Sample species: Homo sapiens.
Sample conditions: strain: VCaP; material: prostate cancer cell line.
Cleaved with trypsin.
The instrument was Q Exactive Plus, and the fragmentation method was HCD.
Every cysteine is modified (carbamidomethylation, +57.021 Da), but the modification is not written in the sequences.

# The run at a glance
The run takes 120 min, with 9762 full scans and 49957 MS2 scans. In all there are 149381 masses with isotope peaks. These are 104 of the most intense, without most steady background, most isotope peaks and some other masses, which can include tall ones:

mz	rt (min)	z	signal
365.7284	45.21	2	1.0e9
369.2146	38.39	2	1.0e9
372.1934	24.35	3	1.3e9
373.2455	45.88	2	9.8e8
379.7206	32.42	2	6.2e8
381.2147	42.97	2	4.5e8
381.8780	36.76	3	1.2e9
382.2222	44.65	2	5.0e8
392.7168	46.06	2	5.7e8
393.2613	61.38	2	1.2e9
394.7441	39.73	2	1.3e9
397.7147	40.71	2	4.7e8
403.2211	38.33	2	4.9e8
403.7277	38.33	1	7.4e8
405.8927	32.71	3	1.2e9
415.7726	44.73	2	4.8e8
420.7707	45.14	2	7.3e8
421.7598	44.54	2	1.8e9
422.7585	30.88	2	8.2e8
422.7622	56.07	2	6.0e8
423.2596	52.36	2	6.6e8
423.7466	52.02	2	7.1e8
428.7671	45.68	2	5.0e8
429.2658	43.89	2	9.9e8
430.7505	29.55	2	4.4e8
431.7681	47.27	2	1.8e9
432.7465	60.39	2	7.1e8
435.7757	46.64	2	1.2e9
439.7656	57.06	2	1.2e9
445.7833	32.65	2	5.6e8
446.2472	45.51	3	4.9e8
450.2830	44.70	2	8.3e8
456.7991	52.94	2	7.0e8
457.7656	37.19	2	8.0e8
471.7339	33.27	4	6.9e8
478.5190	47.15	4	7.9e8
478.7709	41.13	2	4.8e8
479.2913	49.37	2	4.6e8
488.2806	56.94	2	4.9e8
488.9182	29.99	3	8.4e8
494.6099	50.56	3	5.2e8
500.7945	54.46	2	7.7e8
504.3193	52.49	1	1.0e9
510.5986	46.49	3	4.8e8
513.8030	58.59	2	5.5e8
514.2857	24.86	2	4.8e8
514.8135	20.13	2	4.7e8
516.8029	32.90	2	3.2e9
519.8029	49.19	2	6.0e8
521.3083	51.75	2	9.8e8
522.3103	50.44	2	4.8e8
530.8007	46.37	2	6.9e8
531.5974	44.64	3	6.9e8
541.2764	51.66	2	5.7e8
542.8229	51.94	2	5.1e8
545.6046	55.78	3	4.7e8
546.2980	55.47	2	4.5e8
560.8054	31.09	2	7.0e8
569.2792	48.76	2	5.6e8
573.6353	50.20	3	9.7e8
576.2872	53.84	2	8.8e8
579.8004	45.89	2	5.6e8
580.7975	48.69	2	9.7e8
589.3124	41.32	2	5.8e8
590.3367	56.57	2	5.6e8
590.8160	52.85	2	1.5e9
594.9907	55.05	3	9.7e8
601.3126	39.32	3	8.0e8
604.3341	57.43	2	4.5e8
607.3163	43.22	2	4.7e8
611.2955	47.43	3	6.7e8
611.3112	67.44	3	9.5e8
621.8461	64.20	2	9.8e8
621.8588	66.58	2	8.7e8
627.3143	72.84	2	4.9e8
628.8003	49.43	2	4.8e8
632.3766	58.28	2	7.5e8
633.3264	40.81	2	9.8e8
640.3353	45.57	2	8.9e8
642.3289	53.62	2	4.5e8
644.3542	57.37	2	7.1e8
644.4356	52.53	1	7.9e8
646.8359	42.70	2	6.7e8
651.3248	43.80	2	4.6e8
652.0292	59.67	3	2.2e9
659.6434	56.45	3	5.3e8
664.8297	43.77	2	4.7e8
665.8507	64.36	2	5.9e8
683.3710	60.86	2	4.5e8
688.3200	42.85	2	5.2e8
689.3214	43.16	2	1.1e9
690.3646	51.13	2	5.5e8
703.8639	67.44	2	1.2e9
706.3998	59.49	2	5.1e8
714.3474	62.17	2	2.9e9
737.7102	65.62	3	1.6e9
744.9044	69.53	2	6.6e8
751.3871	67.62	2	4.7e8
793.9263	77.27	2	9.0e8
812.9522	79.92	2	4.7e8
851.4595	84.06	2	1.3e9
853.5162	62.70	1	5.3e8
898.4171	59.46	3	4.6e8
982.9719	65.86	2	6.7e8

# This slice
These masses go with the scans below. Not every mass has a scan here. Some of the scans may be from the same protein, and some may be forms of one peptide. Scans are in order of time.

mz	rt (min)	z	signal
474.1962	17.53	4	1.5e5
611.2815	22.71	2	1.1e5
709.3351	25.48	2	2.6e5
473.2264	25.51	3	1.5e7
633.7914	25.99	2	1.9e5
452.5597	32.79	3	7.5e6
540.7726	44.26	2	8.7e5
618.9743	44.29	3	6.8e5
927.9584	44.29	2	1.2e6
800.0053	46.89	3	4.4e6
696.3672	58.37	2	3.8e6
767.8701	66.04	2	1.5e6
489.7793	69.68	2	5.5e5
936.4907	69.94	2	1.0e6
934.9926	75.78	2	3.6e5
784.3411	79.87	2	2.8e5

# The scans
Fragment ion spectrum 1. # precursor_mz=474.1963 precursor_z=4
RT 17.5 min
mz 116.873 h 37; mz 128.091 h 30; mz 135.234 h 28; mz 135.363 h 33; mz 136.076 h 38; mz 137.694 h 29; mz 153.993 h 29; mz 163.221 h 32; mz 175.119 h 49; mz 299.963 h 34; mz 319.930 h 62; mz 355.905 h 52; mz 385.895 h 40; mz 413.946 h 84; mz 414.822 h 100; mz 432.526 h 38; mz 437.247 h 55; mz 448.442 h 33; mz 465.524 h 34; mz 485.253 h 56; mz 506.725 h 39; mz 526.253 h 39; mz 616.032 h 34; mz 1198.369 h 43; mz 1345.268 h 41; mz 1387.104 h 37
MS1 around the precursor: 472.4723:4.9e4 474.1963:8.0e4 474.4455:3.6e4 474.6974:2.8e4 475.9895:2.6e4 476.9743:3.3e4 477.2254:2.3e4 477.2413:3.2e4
ID: not identified

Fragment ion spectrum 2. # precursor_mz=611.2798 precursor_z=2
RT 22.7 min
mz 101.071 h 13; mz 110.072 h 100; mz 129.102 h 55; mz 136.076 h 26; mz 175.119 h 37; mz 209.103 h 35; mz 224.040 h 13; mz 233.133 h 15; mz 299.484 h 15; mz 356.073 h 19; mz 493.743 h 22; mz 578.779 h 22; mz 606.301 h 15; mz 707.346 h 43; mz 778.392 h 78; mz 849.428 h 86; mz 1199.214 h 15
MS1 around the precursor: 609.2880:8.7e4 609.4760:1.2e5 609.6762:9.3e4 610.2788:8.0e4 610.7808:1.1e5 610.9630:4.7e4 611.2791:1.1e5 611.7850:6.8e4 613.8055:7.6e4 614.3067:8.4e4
ID: M[Oxidation]SHAATSALCR isolated at M+1
How sure: near certain, 99%
Peak assignments:
- y1, 175.119
- y5, 606.301
- y6, 707.346
- y7, 778.392
- y8, 849.428
- y9(2+), 493.743
- precursor-CH4SO(2+), 578.779
- internal-HA, 209.103
- H immonium, 110.072

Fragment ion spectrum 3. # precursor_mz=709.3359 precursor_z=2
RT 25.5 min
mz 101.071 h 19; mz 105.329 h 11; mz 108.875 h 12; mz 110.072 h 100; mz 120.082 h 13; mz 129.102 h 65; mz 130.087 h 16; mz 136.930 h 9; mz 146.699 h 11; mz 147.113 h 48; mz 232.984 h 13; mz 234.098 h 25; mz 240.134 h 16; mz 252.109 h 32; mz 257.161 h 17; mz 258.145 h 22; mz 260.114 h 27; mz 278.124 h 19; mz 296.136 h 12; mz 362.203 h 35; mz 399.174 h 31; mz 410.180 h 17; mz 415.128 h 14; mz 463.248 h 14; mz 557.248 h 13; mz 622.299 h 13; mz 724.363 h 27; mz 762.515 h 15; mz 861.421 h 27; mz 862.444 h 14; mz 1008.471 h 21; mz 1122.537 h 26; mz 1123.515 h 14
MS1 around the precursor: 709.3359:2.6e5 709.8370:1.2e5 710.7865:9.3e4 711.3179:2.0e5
ID: GTHNFHNFTSQK
How sure: near certain, 99%
Peak assignments:
- y1, 147.113
- y3, 362.203
- y4, 463.248
- y6, 724.363
- y7, 861.421
- y9, 1122.537
- b3, 296.136
- b4, 410.180
- b5, 557.248
- y1-H2O, 129.102
- y1-NH3, 130.087
- y2-H2O, 257.161
- y2-NH3, 258.145
- b3-H2O, 278.124
- internal-HN, 252.109
- Q immonium, 101.071
- H immonium, 110.072
- F immonium, 120.082

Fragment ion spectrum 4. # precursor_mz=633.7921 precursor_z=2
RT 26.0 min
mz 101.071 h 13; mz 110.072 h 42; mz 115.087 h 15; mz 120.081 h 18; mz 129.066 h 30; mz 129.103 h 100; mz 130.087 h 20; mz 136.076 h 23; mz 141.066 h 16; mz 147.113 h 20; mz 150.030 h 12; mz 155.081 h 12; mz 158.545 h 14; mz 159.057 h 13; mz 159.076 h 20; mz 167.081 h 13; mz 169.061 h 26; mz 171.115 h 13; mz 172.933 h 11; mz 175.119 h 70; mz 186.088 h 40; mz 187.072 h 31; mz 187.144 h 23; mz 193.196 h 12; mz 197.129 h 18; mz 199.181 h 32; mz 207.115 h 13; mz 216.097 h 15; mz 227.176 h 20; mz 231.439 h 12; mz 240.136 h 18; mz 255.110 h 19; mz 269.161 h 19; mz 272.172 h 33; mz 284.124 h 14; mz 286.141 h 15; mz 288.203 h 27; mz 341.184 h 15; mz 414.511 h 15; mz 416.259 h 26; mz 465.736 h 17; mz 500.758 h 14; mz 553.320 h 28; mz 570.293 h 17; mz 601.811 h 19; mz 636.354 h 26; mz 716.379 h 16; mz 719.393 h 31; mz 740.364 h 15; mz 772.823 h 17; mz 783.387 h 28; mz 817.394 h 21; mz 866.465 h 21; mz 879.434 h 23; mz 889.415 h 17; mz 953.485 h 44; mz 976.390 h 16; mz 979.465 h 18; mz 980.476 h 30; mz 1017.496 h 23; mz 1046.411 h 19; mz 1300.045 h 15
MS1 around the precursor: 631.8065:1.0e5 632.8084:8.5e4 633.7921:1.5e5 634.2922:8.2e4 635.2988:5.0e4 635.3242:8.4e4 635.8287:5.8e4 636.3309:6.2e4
ID: GQSFM[Oxidation]M[Oxidation]HQIR
How sure: likely, 65%
Alternatives: none of these - long shot, 35%
Peak assignments:
- y1, 175.119
- y2, 288.203
- y3, 416.259
- y4, 553.320
- b2, 186.088
- y5-CH4SO, 636.354
- y6-CH4SO, 783.387
- y8-CH4SO, 1017.496
- b2-NH3, 169.061
- b3-H2O, 255.110
- Q immonium, 101.071
- H immonium, 110.072
- F immonium, 120.081

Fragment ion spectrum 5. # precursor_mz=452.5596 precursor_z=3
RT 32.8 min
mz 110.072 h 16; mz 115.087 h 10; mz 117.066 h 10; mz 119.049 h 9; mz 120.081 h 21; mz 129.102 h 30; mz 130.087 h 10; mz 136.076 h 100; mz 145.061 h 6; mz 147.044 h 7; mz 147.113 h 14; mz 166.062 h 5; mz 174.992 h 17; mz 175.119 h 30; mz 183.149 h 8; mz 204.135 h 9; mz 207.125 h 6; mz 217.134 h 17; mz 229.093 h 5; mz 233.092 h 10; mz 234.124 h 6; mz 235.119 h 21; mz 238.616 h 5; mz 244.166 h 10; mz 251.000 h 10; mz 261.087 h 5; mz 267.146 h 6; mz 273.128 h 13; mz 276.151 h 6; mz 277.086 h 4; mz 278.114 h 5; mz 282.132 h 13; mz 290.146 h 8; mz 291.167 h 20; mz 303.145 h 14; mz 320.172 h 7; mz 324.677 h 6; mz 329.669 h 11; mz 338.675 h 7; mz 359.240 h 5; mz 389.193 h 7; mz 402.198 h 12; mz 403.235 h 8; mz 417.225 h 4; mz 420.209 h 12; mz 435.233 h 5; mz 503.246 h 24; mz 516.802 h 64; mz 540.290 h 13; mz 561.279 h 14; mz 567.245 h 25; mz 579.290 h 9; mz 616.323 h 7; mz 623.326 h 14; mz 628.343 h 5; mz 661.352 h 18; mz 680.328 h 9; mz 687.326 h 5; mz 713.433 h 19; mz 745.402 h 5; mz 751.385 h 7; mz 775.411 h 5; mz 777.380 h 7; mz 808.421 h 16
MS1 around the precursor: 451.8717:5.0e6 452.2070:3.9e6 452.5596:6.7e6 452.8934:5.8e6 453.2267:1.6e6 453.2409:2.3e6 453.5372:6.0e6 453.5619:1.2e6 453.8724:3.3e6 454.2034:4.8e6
ID: GSPHSLPLM[Oxidation]ESGK
How sure: near certain, 99%
Peak assignments:
- y1, 147.113
- y2, 204.135
- y3, 291.167
- y4, 420.209
- y5, 567.245
- y6, 680.328
- y7, 777.380
- y7(2+), 389.193
- b2, 145.061
- b6, 579.290
- b6(2+), 290.146
- b7(2+), 338.675
- y1-H2O, 129.102
- y1-NH3, 130.087
- y4-H2O, 402.198
- y5-CH4SO, 503.246
- b6-H2O, 561.279
- b7-H2O(2+), 329.669
- a2, 117.066
- internal-PHSL, 435.233
- H immonium, 110.072

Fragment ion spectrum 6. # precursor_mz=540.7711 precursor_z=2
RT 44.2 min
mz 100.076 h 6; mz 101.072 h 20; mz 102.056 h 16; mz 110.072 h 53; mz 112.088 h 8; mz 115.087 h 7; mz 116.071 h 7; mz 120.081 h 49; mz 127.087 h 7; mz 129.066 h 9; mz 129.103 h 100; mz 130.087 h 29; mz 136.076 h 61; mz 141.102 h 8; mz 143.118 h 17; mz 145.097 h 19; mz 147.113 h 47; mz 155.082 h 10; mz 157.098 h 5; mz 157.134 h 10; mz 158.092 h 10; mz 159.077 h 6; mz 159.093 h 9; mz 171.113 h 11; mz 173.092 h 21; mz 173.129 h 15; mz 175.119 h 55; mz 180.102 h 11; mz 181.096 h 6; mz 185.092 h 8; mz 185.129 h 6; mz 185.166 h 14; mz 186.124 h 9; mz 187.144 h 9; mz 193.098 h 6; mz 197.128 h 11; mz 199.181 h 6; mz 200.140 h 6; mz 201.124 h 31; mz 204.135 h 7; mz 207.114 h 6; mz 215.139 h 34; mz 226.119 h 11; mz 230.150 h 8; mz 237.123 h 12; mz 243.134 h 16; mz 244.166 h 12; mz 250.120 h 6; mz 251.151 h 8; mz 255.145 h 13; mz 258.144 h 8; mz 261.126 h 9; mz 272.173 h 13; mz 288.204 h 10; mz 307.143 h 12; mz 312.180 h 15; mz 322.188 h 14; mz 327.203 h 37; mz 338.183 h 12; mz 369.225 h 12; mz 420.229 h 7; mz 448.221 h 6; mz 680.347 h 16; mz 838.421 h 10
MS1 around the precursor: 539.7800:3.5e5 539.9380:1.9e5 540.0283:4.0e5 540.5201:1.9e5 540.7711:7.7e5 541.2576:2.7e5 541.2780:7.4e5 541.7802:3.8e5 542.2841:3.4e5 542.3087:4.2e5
ID: LEGTPYLCK
How sure: very likely, 90%
Peak assignments:
- y1, 147.113
- y2, 307.143
- y3, 420.229
- y5, 680.347
- y7, 838.421
- b2, 243.134
- y1-H2O, 129.103
- y1-NH3, 130.087
- a2, 215.139
- E immonium, 102.056
- Y immonium, 136.076

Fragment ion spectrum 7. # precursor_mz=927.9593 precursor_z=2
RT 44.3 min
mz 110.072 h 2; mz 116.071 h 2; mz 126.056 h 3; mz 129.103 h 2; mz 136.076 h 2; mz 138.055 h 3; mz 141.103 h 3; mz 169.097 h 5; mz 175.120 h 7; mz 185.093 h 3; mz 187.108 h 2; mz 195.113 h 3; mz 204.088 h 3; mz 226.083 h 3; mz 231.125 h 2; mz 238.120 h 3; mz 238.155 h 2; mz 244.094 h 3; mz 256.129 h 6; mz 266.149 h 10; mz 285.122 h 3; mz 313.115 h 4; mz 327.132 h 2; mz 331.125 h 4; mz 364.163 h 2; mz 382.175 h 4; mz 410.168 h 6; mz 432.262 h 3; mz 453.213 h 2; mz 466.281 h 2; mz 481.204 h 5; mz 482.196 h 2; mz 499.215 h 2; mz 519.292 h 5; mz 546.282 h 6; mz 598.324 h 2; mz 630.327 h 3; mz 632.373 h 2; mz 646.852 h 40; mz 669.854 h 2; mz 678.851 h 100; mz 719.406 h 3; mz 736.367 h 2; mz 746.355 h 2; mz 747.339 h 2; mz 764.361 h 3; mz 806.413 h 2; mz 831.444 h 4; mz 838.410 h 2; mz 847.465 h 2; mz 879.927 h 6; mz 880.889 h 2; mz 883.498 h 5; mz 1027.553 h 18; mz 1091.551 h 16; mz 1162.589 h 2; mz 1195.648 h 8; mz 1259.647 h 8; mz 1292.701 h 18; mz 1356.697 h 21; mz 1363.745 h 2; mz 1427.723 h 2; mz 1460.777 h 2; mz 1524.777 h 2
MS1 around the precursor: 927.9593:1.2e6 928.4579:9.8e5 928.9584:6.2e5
ID: ENSPAPPAPM[Oxidation]QSISSGIR
How sure: near certain, 99%
Peak assignments:
- y1, 175.120
- y4, 432.262
- y5, 519.292
- y6, 632.373
- y7, 719.406
- y8, 847.465
- y10, 1091.551
- y10(2+), 546.282
- y11, 1162.589
- y12, 1259.647
- y12(2+), 630.327
- y13, 1356.697
- y13(2+), 678.851
- y14, 1427.723
- y15, 1524.777
- y16(2+), 806.413
- b2, 244.094
- b3, 331.125
- b5, 499.215
- b8, 764.361
- y10-CH4SO, 1027.553
- y12-CH4SO, 1195.648
- y12-CH4SO(2+), 598.324
- y13-CH4SO, 1292.701
- y13-CH4SO(2+), 646.852
- y13-H2O(2+), 669.854
- y14-CH4SO, 1363.745
- b2-H2O, 226.083
- b3-H2O, 313.115
- b4-H2O, 410.168
- b5-H2O, 481.204
- b5-NH3, 482.196
- b8-H2O, 746.355
- b8-NH3, 747.339
- a8, 736.367
- internal-PA-CO, 141.103
- internal-PA, 169.097
- internal-SP, 185.093
- internal-PP, 195.113
- internal-SPA-H2O, 238.120
- internal-SPA, 256.129
- internal-PAP, 266.149

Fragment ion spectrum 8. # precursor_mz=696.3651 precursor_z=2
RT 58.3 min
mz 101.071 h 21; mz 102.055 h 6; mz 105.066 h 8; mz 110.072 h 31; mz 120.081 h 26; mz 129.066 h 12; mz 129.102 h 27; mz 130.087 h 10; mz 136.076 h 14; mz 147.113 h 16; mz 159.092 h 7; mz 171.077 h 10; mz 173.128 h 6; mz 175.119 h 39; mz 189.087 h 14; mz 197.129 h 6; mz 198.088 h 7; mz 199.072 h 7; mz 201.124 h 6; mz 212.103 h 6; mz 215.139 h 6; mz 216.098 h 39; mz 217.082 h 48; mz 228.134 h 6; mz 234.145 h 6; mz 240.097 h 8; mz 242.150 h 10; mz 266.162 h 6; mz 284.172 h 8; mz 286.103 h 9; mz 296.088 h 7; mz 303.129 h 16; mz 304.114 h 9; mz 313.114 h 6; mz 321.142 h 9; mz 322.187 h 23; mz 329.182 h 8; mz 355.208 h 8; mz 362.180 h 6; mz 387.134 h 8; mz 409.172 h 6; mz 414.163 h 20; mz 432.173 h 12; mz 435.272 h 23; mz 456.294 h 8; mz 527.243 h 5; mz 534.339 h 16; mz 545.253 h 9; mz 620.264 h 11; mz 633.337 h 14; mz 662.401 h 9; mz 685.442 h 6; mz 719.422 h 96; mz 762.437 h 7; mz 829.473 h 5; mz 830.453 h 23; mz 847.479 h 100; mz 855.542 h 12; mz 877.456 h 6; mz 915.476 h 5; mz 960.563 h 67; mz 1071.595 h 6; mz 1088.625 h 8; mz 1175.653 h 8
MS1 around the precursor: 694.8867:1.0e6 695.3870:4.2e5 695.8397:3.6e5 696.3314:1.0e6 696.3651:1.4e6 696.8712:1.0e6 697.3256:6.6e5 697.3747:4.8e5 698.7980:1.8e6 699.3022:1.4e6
ID: TDSQLQGQVLFR
How sure: very likely, 90%
Peak assignments:
- y1, 175.119
- y2, 322.187
- y3, 435.272
- y4, 534.339
- y5, 662.401
- y6, 719.422
- y7, 847.479
- y8, 960.563
- y9, 1088.625
- y10, 1175.653
- b2, 217.082
- b3, 304.114
- b4, 432.173
- b5, 545.253
- y7-NH3, 830.453
- y9-NH3, 1071.595
- b2-H2O, 199.072
- b3-H2O, 286.103
- b4-H2O, 414.163
- b5-H2O, 527.243
- a2, 189.087
- internal-SQ-H2O, 198.088
- internal-SQ, 216.098
- internal-QV, 228.134
- internal-QL, 242.150
- internal-SQL, 329.182
- Q immonium, 101.071
- F immonium, 120.081

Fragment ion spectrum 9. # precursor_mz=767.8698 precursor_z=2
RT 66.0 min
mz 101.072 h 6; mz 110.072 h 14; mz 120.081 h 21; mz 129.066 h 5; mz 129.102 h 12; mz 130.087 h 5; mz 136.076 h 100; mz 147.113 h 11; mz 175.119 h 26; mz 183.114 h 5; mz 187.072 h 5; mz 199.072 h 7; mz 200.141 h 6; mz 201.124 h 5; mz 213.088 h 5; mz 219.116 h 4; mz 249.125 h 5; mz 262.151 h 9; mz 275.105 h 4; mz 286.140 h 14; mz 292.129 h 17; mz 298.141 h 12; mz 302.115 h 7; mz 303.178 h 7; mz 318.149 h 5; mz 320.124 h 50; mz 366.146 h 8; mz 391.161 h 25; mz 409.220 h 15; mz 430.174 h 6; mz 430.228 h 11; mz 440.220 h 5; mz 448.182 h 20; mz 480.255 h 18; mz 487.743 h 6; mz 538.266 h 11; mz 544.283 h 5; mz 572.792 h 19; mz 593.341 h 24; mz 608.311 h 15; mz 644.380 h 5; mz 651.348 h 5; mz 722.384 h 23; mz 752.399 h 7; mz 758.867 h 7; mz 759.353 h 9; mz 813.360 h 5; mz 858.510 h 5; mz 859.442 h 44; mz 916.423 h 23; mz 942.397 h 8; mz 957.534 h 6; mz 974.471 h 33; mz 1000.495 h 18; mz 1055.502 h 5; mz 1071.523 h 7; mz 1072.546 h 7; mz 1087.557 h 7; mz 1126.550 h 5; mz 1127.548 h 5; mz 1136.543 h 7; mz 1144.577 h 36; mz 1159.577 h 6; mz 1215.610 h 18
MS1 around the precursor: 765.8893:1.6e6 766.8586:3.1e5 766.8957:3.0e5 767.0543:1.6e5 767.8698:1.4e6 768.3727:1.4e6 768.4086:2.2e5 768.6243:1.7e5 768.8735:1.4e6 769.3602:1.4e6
ID: [Formyl]-QYAGLDHELAFSR
How sure: very likely, 90%
Peak assignments:
- y1, 175.119
- y2, 262.151
- y3, 409.220
- y4, 480.255
- y5, 593.341
- y6, 722.384
- y7, 859.442
- y7(2+), 430.228
- y8, 974.471
- y8(2+), 487.743
- y9, 1087.557
- y9(2+), 544.283
- y10, 1144.577
- y10(2+), 572.792
- y11, 1215.610
- y11(2+), 608.311
- b2, 320.124
- b3, 391.161
- b4, 448.182
- b7, 813.360
- b8, 942.397
- y10-NH3, 1127.548
- b2-H2O, 302.115
- b4-H2O, 430.174
- a1, 129.066
- a2, 292.129
- precursor-H2O(2+), 758.867
- precursor-NH3(2+), 759.353
- internal-GLD, 286.140
- Q immonium, 101.072
- H immonium, 110.072
- F immonium, 120.081
- Y immonium, 136.076

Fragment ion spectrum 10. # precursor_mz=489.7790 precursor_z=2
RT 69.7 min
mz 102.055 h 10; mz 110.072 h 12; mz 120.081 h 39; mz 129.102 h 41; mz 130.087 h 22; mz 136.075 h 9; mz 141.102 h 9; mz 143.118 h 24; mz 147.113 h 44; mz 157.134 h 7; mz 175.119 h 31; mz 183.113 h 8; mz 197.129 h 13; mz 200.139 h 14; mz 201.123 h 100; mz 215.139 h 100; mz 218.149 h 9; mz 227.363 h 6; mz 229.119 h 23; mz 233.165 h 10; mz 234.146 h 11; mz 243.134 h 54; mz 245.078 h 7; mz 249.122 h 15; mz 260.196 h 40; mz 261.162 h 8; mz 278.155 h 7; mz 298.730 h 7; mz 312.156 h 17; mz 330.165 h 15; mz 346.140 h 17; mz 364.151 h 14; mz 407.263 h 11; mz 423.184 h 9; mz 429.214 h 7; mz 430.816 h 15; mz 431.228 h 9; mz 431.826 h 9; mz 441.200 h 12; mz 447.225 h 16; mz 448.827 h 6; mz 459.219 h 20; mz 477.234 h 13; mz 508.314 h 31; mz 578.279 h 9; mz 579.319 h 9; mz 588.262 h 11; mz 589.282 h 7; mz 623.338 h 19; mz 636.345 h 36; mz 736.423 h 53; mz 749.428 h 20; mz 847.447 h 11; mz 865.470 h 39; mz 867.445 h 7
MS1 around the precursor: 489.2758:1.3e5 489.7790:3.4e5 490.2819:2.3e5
ID: IEIDTFIK
How sure: near certain, 99%
Peak assignments:
- y1, 147.113
- y2, 260.196
- y3, 407.263
- y4, 508.314
- y5, 623.338
- y6, 736.423
- y7, 865.470
- b2, 243.134
- y1-H2O, 129.102
- y1-NH3, 130.087
- y7-H2O, 847.447
- a2, 215.139
- internal-ID-CO, 201.123
- internal-ID, 229.119
- internal-TF, 249.122
- internal-IDT-H2O, 312.156
- internal-IDT, 330.165
- internal-DTF-H2O, 346.140
- internal-DTF, 364.151
- internal-IDTF, 477.234
- E immonium, 102.055
- F immonium, 120.081

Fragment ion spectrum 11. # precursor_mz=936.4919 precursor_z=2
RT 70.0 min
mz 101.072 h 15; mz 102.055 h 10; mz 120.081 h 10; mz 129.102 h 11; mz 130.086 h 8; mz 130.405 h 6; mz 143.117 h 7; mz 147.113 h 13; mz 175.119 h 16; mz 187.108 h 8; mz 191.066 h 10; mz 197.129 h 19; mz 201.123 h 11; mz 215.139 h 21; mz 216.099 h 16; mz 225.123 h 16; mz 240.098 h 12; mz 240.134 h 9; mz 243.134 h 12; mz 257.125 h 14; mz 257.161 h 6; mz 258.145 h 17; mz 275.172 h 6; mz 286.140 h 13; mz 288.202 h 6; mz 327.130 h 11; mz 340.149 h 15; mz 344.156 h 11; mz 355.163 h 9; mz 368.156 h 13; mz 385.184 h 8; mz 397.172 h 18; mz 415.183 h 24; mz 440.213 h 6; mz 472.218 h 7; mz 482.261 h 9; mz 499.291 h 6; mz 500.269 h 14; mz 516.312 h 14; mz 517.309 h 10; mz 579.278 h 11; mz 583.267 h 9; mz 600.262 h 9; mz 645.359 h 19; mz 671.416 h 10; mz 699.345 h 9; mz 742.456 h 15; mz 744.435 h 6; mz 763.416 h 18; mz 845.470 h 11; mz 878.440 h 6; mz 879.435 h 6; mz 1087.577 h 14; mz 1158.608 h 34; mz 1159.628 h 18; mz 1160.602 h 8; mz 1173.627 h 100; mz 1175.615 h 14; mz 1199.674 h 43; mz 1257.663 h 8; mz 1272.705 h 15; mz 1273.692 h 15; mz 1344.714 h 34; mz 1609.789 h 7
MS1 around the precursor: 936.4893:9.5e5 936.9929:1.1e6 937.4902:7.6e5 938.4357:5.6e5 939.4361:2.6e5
ID: SQQQQVPVVDFQAELR
How sure: very likely, 90%
Peak assignments:
- y1, 175.119
- y2, 288.202
- y6, 763.416
- y7, 878.440
- y10, 1173.627
- y11, 1272.705
- b2, 216.099
- b3, 344.156
- b4, 472.218
- b6, 699.345
- b3-NH3, 327.130
- internal-QQQ, 385.184
- Q immonium, 101.072
- E immonium, 102.055
- F immonium, 120.081

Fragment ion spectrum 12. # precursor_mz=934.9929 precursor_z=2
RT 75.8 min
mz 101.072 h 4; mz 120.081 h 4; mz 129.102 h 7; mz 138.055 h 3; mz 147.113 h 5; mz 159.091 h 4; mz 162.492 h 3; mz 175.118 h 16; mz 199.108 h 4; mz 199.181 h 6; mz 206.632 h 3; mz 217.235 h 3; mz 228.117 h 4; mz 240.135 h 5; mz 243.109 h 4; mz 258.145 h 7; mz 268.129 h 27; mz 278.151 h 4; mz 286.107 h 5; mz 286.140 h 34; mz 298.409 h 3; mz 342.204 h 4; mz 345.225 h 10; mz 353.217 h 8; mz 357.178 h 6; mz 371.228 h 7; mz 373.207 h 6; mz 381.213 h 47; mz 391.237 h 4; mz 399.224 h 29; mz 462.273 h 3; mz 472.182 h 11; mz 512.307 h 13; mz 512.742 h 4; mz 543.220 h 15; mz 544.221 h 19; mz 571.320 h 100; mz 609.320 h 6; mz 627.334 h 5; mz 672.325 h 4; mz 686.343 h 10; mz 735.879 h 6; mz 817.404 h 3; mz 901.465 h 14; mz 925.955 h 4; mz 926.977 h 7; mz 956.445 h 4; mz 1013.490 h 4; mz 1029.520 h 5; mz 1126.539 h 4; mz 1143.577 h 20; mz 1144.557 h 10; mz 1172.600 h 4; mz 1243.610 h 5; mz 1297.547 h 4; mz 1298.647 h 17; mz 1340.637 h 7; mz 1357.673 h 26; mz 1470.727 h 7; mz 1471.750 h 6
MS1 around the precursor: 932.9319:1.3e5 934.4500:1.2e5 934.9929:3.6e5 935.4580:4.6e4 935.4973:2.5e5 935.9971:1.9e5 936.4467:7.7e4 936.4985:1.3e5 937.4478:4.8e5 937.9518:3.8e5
ID: [Formyl]-IGSLIDVNQSKDPEGLR
How sure: very likely, 85%
Alternatives: none of these - long shot, 15%
Peak assignments:
- y1, 175.118
- y3, 345.225
- y5, 571.320
- y6, 686.343
- y8, 901.465
- y9, 1029.520
- y10, 1143.577
- y12, 1357.673
- y13(2+), 735.879
- b2, 199.108
- b3, 286.140
- b4, 399.224
- b5, 512.307
- b6, 627.334
- b12, 1298.647
- y10-NH3, 1126.539
- y12-NH3, 1340.637
- b3-H2O, 268.129
- b4-H2O, 381.213
- b6-H2O, 609.320
- a3, 258.145
- a4, 371.228
- internal-NQ, 243.109
- internal-LID, 342.204
- Q immonium, 101.072

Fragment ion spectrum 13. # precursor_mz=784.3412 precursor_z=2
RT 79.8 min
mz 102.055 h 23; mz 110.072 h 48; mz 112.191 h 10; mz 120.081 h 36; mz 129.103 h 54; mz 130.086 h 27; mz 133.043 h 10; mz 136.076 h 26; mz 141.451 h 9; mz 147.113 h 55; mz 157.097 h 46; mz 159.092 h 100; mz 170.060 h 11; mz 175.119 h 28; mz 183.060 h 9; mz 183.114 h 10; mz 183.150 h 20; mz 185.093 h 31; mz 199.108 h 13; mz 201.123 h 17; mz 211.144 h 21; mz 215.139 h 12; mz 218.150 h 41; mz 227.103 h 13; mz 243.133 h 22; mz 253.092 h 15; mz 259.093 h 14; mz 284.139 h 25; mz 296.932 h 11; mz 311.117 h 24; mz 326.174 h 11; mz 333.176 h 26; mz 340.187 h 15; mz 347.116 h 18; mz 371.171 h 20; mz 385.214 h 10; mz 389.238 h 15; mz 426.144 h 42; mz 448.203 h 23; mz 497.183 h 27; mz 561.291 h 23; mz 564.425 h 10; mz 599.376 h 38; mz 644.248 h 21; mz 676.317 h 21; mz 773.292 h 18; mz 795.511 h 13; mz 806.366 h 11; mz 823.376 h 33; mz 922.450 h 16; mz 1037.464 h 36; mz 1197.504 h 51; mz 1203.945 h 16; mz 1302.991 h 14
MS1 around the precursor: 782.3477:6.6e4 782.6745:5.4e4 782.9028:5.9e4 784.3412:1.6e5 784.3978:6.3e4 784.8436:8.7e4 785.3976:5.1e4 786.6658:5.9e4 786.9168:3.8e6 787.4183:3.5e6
ID: SPWCDVFDIDDAK
How sure: near certain, 99%
Peak assignments:
- y1, 147.113
- y2, 218.150
- y3, 333.176
- y4, 448.203
- y5, 561.291
- y6, 676.317
- y7, 823.376
- y8, 922.450
- y9, 1037.464
- y10, 1197.504
- b2, 185.093
- b3, 371.171
- y1-H2O, 129.103
- y1-NH3, 130.086
- y2-NH3, 201.123
- y7-NH3, 806.366
- a2, 157.097
- internal-PW, 284.139
- internal-WC, 347.116
- F immonium, 120.081
- C(cam) immonium, 133.043
- W immonium, 159.092

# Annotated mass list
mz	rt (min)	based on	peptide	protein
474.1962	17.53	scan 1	unknown	-
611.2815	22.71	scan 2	M[Oxidation]SHAATSALCR isolated at M+1	DIP2A
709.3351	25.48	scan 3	GTHNFHNFTSQK	PUS1
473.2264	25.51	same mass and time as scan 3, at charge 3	GTHNFHNFTSQK	PUS1
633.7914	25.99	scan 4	GQSFM[Oxidation]M[Oxidation]HQIR (uncertain)	PUS1, if the peptide is right
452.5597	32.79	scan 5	GSPHSLPLM[Oxidation]ESGK	DIP2A (or a close relative)
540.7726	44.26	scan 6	LEGTPYLCK	DIP2A
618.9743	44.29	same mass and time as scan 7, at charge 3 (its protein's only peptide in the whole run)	ENSPAPPAPM[Oxidation]QSISSGIR	TMEM184A (rests on one peptide)
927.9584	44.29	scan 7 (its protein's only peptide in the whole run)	ENSPAPPAPM[Oxidation]QSISSGIR	TMEM184A (rests on one peptide)
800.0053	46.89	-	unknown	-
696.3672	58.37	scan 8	TDSQLQGQVLFR	MDN1
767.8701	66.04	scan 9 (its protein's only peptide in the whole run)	[Formyl]-QYAGLDHELAFSR	SIGMAR1 (rests on one peptide)
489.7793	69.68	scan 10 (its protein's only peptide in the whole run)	IEIDTFIK	USP20 (rests on one peptide)
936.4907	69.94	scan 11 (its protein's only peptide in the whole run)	SQQQQVPVVDFQAELR	SNURF (rests on one peptide)
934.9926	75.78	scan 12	[Formyl]-IGSLIDVNQSKDPEGLR	MAGOHB (or a close relative)
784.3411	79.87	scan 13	SPWCDVFDIDDAK	MINPP1

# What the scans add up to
- Scans 2, 5 and 6: 3 peptides of Disco-interacting protein 2 homolog A (DIP2A, Q14689). These scans cover residues 733-741, 1167-1177 and 1351-1363 of its 1571 residues. 1 of the peptides could also come from a close relative.